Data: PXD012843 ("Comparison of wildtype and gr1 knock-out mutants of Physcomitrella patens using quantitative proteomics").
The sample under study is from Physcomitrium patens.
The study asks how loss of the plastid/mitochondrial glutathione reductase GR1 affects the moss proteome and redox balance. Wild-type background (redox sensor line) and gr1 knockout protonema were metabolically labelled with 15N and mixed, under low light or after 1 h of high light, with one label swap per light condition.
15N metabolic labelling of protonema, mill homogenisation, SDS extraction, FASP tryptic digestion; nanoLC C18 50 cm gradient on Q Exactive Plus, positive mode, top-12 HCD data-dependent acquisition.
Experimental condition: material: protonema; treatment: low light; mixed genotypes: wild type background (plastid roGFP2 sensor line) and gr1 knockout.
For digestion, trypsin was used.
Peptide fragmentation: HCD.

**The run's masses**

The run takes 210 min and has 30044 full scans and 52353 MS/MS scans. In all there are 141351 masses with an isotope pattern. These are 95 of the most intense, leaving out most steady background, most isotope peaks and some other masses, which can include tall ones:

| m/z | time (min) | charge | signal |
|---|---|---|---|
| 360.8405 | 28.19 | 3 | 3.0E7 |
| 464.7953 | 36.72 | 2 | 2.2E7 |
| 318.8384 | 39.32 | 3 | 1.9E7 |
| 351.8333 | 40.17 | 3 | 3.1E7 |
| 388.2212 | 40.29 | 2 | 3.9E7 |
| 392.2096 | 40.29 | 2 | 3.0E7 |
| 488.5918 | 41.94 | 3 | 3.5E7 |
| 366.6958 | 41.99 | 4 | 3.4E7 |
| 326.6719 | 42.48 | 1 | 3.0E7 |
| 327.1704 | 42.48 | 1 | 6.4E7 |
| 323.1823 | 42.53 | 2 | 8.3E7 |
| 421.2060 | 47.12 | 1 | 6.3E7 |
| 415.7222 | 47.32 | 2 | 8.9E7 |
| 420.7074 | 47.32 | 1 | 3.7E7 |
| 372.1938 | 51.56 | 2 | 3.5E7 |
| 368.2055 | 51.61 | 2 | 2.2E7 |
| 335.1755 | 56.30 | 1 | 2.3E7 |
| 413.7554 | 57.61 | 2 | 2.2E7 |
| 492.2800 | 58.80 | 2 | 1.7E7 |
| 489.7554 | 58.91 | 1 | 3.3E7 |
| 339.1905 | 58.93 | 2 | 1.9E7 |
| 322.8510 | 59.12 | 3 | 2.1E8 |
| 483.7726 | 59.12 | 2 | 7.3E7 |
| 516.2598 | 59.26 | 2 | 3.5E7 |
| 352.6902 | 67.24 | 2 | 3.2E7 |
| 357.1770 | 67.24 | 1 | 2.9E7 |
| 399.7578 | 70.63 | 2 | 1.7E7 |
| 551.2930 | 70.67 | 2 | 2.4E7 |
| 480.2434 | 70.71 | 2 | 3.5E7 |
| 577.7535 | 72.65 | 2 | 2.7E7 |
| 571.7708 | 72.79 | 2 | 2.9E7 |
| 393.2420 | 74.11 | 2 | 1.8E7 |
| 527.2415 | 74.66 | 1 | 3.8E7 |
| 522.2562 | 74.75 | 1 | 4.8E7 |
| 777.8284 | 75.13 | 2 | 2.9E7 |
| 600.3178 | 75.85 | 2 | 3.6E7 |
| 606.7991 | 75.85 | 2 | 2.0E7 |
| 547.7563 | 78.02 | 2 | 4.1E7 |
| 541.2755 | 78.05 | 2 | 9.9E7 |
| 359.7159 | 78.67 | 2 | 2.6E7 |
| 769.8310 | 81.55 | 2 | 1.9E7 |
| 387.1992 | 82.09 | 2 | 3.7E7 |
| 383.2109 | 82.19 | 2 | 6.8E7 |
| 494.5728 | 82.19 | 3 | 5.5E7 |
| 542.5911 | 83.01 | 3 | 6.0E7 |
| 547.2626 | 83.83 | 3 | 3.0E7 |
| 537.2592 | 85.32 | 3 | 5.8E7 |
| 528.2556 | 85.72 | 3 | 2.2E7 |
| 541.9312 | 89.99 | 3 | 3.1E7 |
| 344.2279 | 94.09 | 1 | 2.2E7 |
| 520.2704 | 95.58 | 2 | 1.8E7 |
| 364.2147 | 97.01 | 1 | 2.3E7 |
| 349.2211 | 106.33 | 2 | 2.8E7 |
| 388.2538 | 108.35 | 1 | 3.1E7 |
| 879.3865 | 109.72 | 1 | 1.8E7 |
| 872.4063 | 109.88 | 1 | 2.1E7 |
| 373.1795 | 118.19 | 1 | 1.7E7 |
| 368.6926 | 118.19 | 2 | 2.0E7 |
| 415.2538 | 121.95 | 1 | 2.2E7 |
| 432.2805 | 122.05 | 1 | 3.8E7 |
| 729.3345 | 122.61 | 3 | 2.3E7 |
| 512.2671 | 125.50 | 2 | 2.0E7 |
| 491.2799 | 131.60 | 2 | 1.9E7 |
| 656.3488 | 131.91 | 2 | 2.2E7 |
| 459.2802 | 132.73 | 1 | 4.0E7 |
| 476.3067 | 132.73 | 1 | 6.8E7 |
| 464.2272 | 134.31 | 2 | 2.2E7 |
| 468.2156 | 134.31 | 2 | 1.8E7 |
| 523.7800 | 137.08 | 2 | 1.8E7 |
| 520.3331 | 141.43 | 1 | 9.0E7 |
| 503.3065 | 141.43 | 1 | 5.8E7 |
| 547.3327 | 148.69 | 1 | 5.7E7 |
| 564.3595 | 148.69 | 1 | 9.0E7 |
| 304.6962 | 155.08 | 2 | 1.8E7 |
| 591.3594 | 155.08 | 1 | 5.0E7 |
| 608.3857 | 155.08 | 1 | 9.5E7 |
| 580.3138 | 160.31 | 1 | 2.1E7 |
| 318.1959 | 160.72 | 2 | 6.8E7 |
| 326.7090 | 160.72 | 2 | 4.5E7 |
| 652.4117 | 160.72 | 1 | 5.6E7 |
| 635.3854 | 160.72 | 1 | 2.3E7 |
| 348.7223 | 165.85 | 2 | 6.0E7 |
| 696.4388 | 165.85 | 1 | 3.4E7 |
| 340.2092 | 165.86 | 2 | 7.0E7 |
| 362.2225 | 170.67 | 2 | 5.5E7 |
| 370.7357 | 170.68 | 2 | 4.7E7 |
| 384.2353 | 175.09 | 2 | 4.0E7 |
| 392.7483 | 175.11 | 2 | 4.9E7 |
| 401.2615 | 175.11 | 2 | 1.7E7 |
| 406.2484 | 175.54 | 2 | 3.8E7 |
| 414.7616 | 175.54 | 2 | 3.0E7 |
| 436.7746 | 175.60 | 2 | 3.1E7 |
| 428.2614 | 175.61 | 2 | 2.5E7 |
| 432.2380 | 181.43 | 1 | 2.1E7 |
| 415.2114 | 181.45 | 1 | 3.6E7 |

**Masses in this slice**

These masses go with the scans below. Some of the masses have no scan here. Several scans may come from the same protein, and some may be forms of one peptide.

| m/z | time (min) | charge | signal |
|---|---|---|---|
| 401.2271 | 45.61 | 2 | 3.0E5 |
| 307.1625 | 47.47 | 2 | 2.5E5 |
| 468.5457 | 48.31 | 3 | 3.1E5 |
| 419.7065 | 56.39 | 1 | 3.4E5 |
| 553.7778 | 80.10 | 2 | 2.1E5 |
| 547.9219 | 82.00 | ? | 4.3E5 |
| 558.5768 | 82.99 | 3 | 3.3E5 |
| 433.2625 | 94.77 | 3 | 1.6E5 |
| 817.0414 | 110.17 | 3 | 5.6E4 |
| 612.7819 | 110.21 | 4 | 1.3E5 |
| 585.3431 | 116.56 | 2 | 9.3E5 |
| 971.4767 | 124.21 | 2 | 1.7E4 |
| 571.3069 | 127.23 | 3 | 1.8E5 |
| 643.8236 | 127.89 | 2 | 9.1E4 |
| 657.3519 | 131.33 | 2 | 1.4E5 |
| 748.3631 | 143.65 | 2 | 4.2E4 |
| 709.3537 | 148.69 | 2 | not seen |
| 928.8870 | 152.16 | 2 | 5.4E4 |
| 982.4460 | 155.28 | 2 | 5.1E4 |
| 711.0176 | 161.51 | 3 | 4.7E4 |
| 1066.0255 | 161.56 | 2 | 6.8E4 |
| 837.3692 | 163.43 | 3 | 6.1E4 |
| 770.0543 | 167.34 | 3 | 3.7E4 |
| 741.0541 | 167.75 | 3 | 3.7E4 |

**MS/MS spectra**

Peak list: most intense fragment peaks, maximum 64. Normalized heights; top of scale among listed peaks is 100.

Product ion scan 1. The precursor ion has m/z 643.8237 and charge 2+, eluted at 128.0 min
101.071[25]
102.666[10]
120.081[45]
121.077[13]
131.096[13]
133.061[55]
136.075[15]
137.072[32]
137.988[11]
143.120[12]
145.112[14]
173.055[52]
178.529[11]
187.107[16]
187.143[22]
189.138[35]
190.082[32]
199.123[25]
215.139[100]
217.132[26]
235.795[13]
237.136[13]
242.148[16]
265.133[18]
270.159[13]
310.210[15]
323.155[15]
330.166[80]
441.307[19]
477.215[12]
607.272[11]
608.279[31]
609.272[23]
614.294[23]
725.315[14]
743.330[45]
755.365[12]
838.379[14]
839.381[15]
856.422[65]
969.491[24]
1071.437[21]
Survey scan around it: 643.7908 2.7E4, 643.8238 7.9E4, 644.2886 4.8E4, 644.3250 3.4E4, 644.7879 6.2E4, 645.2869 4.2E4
Fragment matches: immonium Q at 101.071, immonium F at 120.081, y1 at 133.061, y2-NH3 at 173.055, a2 at 187.143, y2 at 190.082, b2 at 215.139, int. LQ at 242.148, b5 at 614.294, b6-H2O at 725.315, b6 at 743.330, b7 at 856.422, b8 at 969.491
Putative peptide: ITFHDEILQGN
Chance of being right: 0.99
Protein: phosphoenolpyruvate carboxylase (LOC112292080, A9SIV3)

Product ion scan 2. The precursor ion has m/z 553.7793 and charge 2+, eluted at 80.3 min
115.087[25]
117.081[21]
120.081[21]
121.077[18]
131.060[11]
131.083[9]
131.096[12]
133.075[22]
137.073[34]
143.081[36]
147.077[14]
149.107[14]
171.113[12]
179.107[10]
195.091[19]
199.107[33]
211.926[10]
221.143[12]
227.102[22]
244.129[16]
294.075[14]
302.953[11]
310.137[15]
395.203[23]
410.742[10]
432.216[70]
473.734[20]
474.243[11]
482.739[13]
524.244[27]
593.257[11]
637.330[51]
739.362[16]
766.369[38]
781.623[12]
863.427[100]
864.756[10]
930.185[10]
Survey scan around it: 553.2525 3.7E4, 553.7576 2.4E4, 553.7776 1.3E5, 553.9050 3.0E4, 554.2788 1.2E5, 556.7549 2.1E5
Fragment matches: a2 at 115.087, b2 at 143.081, int. TP-CO at 171.113, int. TP at 199.107, int. PE at 227.102, b3 at 244.129, y3 at 395.203, y7 2+ at 432.216, y8-H2O 2+ at 473.734, y8 2+ at 482.739, y4 at 524.244, y5 at 637.330, y6 at 766.369, y7 at 863.427
Putative peptide: AATPELEYGR
Chance of being right: 0.99
Protein: phosphoenolpyruvate carboxylase (LOC112292080, A9SIV3)

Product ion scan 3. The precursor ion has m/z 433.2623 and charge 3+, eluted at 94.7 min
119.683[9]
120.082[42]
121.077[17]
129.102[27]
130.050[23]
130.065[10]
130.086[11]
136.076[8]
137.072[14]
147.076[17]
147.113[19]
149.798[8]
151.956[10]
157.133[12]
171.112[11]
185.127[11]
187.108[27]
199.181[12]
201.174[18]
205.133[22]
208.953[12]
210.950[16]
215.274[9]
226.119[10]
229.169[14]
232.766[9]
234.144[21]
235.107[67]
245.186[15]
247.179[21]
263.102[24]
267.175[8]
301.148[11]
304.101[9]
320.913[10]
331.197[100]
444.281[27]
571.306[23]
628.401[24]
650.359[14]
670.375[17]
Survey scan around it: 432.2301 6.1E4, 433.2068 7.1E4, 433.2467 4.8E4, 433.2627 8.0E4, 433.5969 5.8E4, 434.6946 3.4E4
Fragment matches: y1-H2O at 129.102, y1-NH3 at 130.086, y1 at 147.113, y2 at 234.144, y3 at 331.197, y4 at 444.281, b5 at 571.306, y6 at 628.401, b6 at 670.375
Putative peptide: KIAEEVAIIPSK
Chance of being right: 0.99
Protein: 40S ribosomal protein S17 (LOC112285098, A0A7I4EE61)

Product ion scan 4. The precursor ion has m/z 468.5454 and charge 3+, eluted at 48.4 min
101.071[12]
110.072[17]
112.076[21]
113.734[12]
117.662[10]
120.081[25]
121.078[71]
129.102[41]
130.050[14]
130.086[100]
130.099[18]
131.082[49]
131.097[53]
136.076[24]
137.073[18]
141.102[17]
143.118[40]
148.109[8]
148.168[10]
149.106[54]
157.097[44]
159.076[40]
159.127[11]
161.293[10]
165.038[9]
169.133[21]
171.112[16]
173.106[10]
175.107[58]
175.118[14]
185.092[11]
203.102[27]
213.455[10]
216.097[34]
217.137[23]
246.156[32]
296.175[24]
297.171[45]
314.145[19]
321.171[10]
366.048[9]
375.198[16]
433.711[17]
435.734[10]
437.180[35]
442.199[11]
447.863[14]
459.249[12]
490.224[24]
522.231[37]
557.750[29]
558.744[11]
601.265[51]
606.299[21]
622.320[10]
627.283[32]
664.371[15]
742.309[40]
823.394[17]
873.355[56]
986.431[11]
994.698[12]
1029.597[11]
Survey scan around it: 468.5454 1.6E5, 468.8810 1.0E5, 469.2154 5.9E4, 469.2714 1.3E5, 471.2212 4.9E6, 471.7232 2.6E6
Fragment matches: immonium H at 110.072, a2 at 175.107, y1 at 175.118, b2-H2O at 185.092, b2 at 203.102, int. SAG at 216.097, y2 at 246.156, y5 2+ at 314.145, y3 at 375.198, y7 2+ at 437.180, y4 at 490.224, y9 2+ at 522.231, y10 2+ at 557.750, y11 2+ at 601.265, y5 at 627.283, y6 at 742.309, y7 at 873.355, y8 at 986.431
Putative peptide: TTSAGIMDHDEAR
Chance of being right: 0.99
Protein: Predicted protein (LOC112279359, A9RB78)

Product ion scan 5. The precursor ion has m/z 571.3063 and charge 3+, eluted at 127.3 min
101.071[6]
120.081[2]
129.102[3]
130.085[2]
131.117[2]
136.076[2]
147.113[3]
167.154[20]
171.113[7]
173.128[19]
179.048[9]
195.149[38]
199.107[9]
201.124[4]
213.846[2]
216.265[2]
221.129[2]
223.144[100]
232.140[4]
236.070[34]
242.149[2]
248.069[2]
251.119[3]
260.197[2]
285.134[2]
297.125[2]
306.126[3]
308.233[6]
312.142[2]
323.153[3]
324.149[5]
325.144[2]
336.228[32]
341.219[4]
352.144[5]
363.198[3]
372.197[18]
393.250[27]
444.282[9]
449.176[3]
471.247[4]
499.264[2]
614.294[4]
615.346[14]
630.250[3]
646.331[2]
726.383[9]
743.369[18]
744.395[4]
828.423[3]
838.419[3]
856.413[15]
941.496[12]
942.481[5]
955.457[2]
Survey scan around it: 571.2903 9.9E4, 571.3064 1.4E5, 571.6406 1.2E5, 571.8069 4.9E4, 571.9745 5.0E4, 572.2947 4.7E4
Against scan 1, the neutral mass is about 425.26 Da heavier. Recurring here: scan 1's b5 and b7. Moved by the same mass: that scan's y2 to 615.346 (y6 here).
Fragment matches: immonium Q at 101.071, immonium F at 120.081, y1-H2O at 129.102, y1-NH3 at 130.085, y1 at 147.113, y2 at 260.197, y7-H2O 2+ at 363.198, y4 at 444.282, b4 at 499.264, b5 at 614.294, y6 at 615.346, y7-NH3 at 726.383, a7 at 828.423, b7 at 856.413
Putative peptide: ITFHDEILQGNPSLK
Chance of being right: 0.90
Protein: phosphoenolpyruvate carboxylase (LOC112292080, A9SIV3)

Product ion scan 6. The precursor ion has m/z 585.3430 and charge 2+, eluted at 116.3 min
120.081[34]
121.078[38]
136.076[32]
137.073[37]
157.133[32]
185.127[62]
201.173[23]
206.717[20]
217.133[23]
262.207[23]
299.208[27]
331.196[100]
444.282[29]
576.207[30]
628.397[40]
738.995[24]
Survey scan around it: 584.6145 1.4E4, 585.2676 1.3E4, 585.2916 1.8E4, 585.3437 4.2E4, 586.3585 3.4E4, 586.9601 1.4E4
Relative to scan 3, the neutral mass is about 128.09 Da lighter. Shared peaks include that scan's y3, y4 and y6.
Fragment matches: a2 at 157.133, b2 at 185.127, y3 at 331.196, y4 at 444.282, y6 at 628.397
Putative peptide: IAEEVAIIPSK
Chance of being right: 0.90
Protein: 40S ribosomal protein S17 (LOC112285098, A0A7I4EE61)

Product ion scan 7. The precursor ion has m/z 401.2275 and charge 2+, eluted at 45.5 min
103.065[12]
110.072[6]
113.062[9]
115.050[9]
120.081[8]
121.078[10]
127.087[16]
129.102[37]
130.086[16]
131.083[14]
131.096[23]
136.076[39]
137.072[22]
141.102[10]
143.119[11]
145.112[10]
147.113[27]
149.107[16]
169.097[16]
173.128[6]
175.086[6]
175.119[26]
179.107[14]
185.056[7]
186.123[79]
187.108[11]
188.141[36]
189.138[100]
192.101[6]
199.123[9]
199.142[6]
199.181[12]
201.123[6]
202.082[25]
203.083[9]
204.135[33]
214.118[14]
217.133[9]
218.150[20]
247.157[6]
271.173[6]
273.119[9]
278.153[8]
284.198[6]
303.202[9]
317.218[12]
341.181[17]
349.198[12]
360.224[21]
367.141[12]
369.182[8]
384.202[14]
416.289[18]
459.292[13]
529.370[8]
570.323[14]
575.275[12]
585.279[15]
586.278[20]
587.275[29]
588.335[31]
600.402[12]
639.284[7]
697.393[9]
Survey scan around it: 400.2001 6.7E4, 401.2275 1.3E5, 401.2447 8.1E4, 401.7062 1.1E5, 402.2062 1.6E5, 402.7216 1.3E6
Fragment matches: y1-H2O at 129.102, y1-NH3 at 130.086, y1 at 147.113, a2 at 186.123, y2-NH3 at 187.108, y2 at 204.135, b2 at 214.118, y3 at 303.202, y4 at 360.224, y5 at 459.292, y6-H2O at 570.323, y6 at 588.335
Putative peptide: NVEVGVGK
Chance of being right: 0.99
Protein: Beta-fructofuranosidase (LOC112283601, A0A2K1KFF0)

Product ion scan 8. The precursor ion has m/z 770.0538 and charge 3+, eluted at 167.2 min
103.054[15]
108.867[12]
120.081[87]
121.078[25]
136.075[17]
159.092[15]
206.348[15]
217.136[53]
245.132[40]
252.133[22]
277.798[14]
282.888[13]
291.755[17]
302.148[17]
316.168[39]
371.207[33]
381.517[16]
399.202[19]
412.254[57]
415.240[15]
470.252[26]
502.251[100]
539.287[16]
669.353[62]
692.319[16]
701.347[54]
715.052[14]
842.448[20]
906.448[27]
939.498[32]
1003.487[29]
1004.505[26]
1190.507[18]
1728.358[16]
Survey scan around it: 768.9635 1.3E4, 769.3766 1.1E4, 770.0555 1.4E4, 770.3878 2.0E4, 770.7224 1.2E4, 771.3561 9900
Fragment matches: immonium F at 120.081, immonium Y at 136.075, a2 at 217.136, b2 at 245.132, int. PPG at 252.133, int. PGF at 302.148, b3 at 316.168, int. PPGF at 399.202, y4 at 412.254, b4 at 415.240, y9-CH4SO 2+ at 470.252, y9 2+ at 502.251, y13-CH4SO 2+ at 669.353, y13 2+ at 701.347, y8-CH4SO at 842.448, y8 at 906.448, y9-CH4SO at 939.498, y9 at 1003.487, b9 at 1004.505
Putative peptide: MLAVVEYTPPGFPSM(+15.99)LM(+15.99)PPAK
Chance of being right: 0.90
Protein: GDSL-like lipase (gdslll, Q4A3V3)

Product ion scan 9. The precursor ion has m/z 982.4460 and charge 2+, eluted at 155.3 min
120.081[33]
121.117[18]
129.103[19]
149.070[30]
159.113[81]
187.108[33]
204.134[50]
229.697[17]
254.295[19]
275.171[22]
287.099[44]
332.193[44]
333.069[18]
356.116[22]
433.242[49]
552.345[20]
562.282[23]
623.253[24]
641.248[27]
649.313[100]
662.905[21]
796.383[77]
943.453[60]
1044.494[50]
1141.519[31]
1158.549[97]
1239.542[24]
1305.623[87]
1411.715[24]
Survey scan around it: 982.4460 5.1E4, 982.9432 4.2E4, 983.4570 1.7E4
Fragment matches: immonium F at 120.081, y1-H2O at 129.103, a2 at 159.113, b2 at 187.108, y2 at 204.134, y3 at 275.171, int. GGGD at 287.099, y4 at 332.193, y5 at 433.242, y6 at 562.282, b8-H2O at 641.248, y7 at 649.313, y8 at 796.383, y9 at 943.453, y10 at 1044.494, y11-NH3 at 1141.519, y11 at 1158.549, y12 at 1305.623
Putative peptide: SVGGGDDAFNTFFSETGAGK
Chance of being right: 0.90
Protein: Tubulin alpha chain (LOC112281111, A0A2K1KLU8)

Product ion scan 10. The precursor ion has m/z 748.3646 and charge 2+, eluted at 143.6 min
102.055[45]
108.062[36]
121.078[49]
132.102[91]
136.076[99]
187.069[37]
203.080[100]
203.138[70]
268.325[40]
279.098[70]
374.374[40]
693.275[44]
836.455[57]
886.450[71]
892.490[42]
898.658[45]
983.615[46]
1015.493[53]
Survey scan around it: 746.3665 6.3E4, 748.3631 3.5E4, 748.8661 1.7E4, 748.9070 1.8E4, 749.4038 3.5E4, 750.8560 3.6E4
Fragment matches: immonium E at 102.055, y1 at 132.102, immonium Y at 136.076, y2 at 203.138, int. YD at 279.098, b8 at 886.450, b9 at 1015.493
Putative peptide: VSDDDKLIEYDAL
Chance of being right: 0.90
Protein: phosphoenolpyruvate carboxylase (LOC112292080, A9SIV3)

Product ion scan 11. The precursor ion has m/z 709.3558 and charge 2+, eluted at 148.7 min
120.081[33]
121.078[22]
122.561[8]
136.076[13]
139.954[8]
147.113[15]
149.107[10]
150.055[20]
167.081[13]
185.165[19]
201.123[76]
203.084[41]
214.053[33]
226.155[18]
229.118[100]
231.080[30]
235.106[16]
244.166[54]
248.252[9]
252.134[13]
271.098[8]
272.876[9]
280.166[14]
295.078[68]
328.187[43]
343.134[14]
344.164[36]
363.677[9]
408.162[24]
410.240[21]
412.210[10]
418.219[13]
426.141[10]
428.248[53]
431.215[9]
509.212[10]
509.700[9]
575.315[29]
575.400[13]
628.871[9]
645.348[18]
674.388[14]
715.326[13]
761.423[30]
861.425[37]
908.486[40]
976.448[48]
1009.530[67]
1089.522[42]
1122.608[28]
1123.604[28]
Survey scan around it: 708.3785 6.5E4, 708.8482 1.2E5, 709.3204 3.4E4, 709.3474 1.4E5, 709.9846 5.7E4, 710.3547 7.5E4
Fragment matches: a2 at 201.123, b2 at 229.118, b3 at 328.187, y3 at 418.219, y8 2+ at 431.215, y6 at 645.348, y8 at 861.425, y9 at 976.448, y10 at 1089.522
Putative peptide: DIVIDSEAGVWGR with an M+1 precursor
Chance of being right: 0.90
Protein: Alpha/beta hydrolase fold-3 domain-containing protein (LOC112282481, A0A7I4DPU3)

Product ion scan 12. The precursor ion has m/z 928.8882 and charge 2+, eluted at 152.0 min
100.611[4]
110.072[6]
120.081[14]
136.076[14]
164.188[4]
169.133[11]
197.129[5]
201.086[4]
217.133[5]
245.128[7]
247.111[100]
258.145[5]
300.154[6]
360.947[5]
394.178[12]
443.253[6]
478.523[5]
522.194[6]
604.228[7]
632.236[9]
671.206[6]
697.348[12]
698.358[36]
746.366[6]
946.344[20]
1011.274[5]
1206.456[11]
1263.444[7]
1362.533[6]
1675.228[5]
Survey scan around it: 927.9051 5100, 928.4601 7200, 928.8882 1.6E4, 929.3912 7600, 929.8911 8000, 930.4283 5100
Fragment matches: immonium H at 110.072, immonium F at 120.081, immonium Y at 136.076, int. FP-CO at 217.133, int. FP at 245.128, y2 at 247.111, int. GVT at 258.145, y3 at 394.178, b8 2+ at 522.194, b10 2+ at 632.236, b7 at 946.344, b9 at 1206.456, b11 at 1362.533
Putative peptide: FQHC(+57.02)EEDPYGVTFPM
Chance of being right: 0.99
Protein: GDSL-like lipase (gdslll, Q4A3V3)

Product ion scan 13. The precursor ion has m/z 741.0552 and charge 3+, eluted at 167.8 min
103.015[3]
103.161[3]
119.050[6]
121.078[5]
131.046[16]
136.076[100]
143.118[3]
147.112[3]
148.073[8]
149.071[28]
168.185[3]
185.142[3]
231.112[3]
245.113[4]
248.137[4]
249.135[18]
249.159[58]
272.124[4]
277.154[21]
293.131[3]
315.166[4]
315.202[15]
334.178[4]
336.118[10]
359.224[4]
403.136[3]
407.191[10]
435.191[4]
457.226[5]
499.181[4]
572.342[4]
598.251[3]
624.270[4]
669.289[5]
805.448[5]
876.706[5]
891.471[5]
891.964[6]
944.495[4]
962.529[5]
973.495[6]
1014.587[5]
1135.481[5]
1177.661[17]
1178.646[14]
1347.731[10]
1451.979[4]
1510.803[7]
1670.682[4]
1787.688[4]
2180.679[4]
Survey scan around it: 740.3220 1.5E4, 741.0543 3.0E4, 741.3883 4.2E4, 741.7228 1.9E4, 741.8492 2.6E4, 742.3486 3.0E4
Fragment matches: immonium Y at 136.076, y1 at 147.112, a2 at 249.159, int. GDV at 272.124, b2 at 277.154, y3 at 315.202, int. VYA at 334.178, int. YGD at 336.118, int. YGDV at 435.191, int. YYGD at 499.181, y5 at 572.342, y14 2+ at 805.448, y16 2+ at 891.471, y9 at 1014.587, y10 at 1177.661, y12 at 1347.731, y13 at 1510.803
Putative peptide: LYYGDVYAVYTDILKEPAK
Chance of being right: 0.99
Protein: GDSL-like lipase (gdslll, Q4A3V3)

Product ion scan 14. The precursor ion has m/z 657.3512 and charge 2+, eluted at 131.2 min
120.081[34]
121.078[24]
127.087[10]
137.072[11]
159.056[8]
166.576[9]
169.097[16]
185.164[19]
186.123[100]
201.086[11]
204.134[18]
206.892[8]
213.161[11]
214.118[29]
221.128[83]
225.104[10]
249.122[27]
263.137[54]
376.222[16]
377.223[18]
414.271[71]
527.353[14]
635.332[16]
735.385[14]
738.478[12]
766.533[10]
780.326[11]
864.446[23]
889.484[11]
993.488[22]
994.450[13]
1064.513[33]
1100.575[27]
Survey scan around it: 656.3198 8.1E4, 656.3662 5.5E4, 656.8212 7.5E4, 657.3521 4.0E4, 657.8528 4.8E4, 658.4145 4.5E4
Fragment matches: a2 at 186.123, y2 at 204.134, b2 at 214.118, y4 at 414.271, y5 at 527.353, y10 at 1100.575
Putative peptide: NVSEDEILPLGK
Chance of being right: 0.90
Protein: Alpha/beta hydrolase fold-3 domain-containing protein (LOC112282481, A0A7I4DPU3)

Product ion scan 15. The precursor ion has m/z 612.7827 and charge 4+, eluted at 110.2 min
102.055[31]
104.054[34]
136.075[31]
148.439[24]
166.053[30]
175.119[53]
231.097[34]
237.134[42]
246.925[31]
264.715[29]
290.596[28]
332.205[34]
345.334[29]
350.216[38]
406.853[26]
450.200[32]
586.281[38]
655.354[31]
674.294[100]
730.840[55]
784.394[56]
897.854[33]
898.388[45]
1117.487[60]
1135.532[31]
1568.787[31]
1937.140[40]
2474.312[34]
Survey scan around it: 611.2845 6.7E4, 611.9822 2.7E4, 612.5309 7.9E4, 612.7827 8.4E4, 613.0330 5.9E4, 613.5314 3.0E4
Fragment matches: immonium E at 102.055, immonium M at 104.054, y1 at 175.119, int. TE at 231.097, b6 at 586.281, y5 at 655.354, y11 2+ at 674.294, y12 2+ at 730.840, y6 at 784.394, b9-H2O at 898.388, y9 at 1117.487
Putative peptide: KGDIGDENSALTESDMEETLHR with an M+1 precursor
Chance of being right: 0.90
Protein: phosphoenolpyruvate carboxylase (LOC112292080, A9SIV3)

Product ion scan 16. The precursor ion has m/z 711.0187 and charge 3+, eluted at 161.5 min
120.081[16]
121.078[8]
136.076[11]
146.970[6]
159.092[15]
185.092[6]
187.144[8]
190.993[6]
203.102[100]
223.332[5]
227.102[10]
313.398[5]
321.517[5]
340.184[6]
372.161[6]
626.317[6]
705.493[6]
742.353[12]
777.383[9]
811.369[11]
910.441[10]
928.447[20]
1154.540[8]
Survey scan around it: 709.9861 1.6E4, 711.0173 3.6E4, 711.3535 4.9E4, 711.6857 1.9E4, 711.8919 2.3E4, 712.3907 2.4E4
Fragment matches: immonium F at 120.081, immonium Y at 136.076, y2-H2O at 185.092, y2 at 203.102, int. PE at 227.102, int. PEI at 340.184, b3 at 372.161, b6 at 742.353, b14 2+ at 777.383, b7-H2O at 811.369, b8-H2O at 910.441, b8 at 928.447, b10 at 1154.540
Putative peptide: AYHEQLSVPEITNAVFEPS
Chance of being right: 0.90
Protein: a variant or close relative of Tubulin alpha chain (LOC112281111, A0A2K1KLU8)

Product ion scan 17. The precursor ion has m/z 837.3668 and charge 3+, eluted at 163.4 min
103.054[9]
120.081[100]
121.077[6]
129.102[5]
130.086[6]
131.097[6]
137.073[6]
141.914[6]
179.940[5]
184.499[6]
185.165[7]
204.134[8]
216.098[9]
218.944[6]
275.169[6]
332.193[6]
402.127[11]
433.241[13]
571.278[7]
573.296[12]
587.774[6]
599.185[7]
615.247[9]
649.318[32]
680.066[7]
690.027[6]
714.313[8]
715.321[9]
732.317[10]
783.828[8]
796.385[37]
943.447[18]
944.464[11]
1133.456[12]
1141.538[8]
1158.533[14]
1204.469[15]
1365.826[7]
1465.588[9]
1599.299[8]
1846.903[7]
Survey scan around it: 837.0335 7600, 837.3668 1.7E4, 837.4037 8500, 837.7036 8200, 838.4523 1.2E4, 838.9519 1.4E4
Fragment matches: immonium F at 120.081, y1-H2O at 129.102, y1-NH3 at 130.086, y2 at 204.134, int. NT at 216.098, y3 at 275.169, y4 at 332.193, y5 at 433.241, b6-H2O at 615.247, y7 at 649.318, b7-H2O at 714.313, b7-H2O M+1 at 715.321, b7 at 732.317, y8 at 796.385, y9 at 943.447, b12 at 1133.456, y11-NH3 at 1141.538, y11 at 1158.533, b13 at 1204.469, b15 at 1465.588
Putative peptide: MPSDTTVGGGDDAFNTFFSETGAGK with an M+1 precursor
Chance of being right: 0.99
Protein: a variant or close relative of Tubulin alpha chain (LOC112281111, A0A2K1KLU8)

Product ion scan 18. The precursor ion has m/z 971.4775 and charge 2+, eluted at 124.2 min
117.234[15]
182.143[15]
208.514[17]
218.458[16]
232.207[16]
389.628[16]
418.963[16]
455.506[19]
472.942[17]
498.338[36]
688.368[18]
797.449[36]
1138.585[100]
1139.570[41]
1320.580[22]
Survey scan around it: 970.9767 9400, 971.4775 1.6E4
Fragment matches: y4 at 498.338, y7 at 797.449, y10 at 1138.585
Putative peptide: GQTQAM(+15.99)AVPEDPSDPLLR with an M+1 precursor
Chance of being right: 0.60
Protein: Beta-fructofuranosidase (LOC112283601, A0A2K1KFF0), if the peptide is right

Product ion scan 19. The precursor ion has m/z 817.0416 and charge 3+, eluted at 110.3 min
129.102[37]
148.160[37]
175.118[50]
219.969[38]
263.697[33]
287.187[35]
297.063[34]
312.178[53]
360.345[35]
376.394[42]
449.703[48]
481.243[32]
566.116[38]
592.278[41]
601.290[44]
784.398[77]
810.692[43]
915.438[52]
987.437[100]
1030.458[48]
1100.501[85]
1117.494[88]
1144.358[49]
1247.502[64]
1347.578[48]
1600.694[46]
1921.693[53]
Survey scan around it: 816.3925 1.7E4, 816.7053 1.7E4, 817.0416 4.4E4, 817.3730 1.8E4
Fragment matches: y1 at 175.118, y2 at 312.178, b9-H2O 2+ at 449.703, int. ETLH at 481.243, b12-H2O 2+ at 592.278, b12 2+ at 601.290, y6 at 784.398, parent-NH3 3+ at 810.692, y7 at 915.438, b10 at 987.437, y8 at 1030.458, b11 at 1100.501, y9 at 1117.494, y11 at 1347.578
Putative peptide: KGDIGDENSALTESDMEETLHR with an M+2 precursor
Chance of being right: 0.90
Protein: phosphoenolpyruvate carboxylase (LOC112292080, A9SIV3)

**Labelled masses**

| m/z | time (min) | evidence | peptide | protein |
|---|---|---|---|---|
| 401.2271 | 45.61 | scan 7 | NVEVGVGK | Beta-fructofuranosidase (A0A2K1KFF0) |
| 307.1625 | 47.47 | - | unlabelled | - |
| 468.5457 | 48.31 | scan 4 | TTSAGIMDHDEAR | Predicted protein (A9RB78) |
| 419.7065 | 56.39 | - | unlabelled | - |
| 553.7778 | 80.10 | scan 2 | AATPELEYGR | phosphoenolpyruvate carboxylase (A9SIV3) |
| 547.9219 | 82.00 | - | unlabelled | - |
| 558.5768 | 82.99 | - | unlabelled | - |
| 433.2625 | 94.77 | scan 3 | KIAEEVAIIPSK | 40S ribosomal protein S17 (A0A7I4EE61) |
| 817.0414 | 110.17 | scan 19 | KGDIGDENSALTESDMEETLHR with an M+2 precursor | phosphoenolpyruvate carboxylase (A9SIV3) |
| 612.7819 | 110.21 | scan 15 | KGDIGDENSALTESDMEETLHR with an M+1 precursor | phosphoenolpyruvate carboxylase (A9SIV3) |
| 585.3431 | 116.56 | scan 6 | IAEEVAIIPSK | 40S ribosomal protein S17 (A0A7I4EE61) |
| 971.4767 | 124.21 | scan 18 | GQTQAM(+15.99)AVPEDPSDPLLR with an M+1 precursor (uncertain) | Beta-fructofuranosidase (A0A2K1KFF0), if the peptide is right |
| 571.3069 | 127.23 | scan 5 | ITFHDEILQGNPSLK | phosphoenolpyruvate carboxylase (A9SIV3) |
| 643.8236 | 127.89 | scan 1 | ITFHDEILQGN | phosphoenolpyruvate carboxylase (A9SIV3) |
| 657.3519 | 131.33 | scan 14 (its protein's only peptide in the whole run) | NVSEDEILPLGK | Alpha/beta hydrolase fold-3 domain-containing protein (A0A7I4DPU3) (rests on one peptide) |
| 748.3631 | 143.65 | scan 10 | VSDDDKLIEYDAL | phosphoenolpyruvate carboxylase (A9SIV3) |
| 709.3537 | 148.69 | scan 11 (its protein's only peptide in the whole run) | DIVIDSEAGVWGR with an M+1 precursor | Alpha/beta hydrolase fold-3 domain-containing protein (A0A7I4DPU3) (rests on one peptide) |
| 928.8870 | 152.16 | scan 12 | FQHC(+57.02)EEDPYGVTFPM | gdslll |
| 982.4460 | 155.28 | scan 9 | SVGGGDDAFNTFFSETGAGK | Tubulin alpha chain (A0A2K1KLU8) |
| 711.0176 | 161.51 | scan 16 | AYHEQLSVPEITNAVFEPS | a variant or close relative of Tubulin alpha chain (A0A2K1KLU8) |
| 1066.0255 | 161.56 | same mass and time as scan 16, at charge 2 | AYHEQLSVPEITNAVFEPS | a variant or close relative of Tubulin alpha chain (A0A2K1KLU8) |
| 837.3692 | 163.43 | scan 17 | MPSDTTVGGGDDAFNTFFSETGAGK with an M+1 precursor | a variant or close relative of Tubulin alpha chain (A0A2K1KLU8) |
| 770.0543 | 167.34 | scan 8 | MLAVVEYTPPGFPSM(+15.99)LM(+15.99)PPAK | gdslll |
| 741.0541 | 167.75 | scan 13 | LYYGDVYAVYTDILKEPAK | gdslll |

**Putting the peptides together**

- Scans 1, 2, 5, 10, 15 and 19: 5 peptides of phosphoenolpyruvate carboxylase (LOC112292080, A9SIV3). These scans cover residues 21-33, 124-145, 739-748 and 869-883 of its 969 residues.
- Scans 3 and 6: 2 peptides of 40S ribosomal protein S17 (LOC112285098, A0A7I4EE61). These scans cover residues 56-67 of its 167 residues.
- Scans 8, 12 and 13: 3 peptides of GDSL-like lipase (gdslll, Q4A3V3). These scans cover residues 55-69, 220-240 and 303-321 of its 415 residues.
- Scans 9, 16 and 17: 3 peptides of Tubulin alpha chain (LOC112281111, A0A2K1KLU8) or of its close relatives.
- Scans 11 and 14: 2 peptides of Alpha/beta hydrolase fold-3 domain-containing protein (LOC112282481, A0A7I4DPU3). These scans cover residues 121-133 and 288-299 of its 402 residues.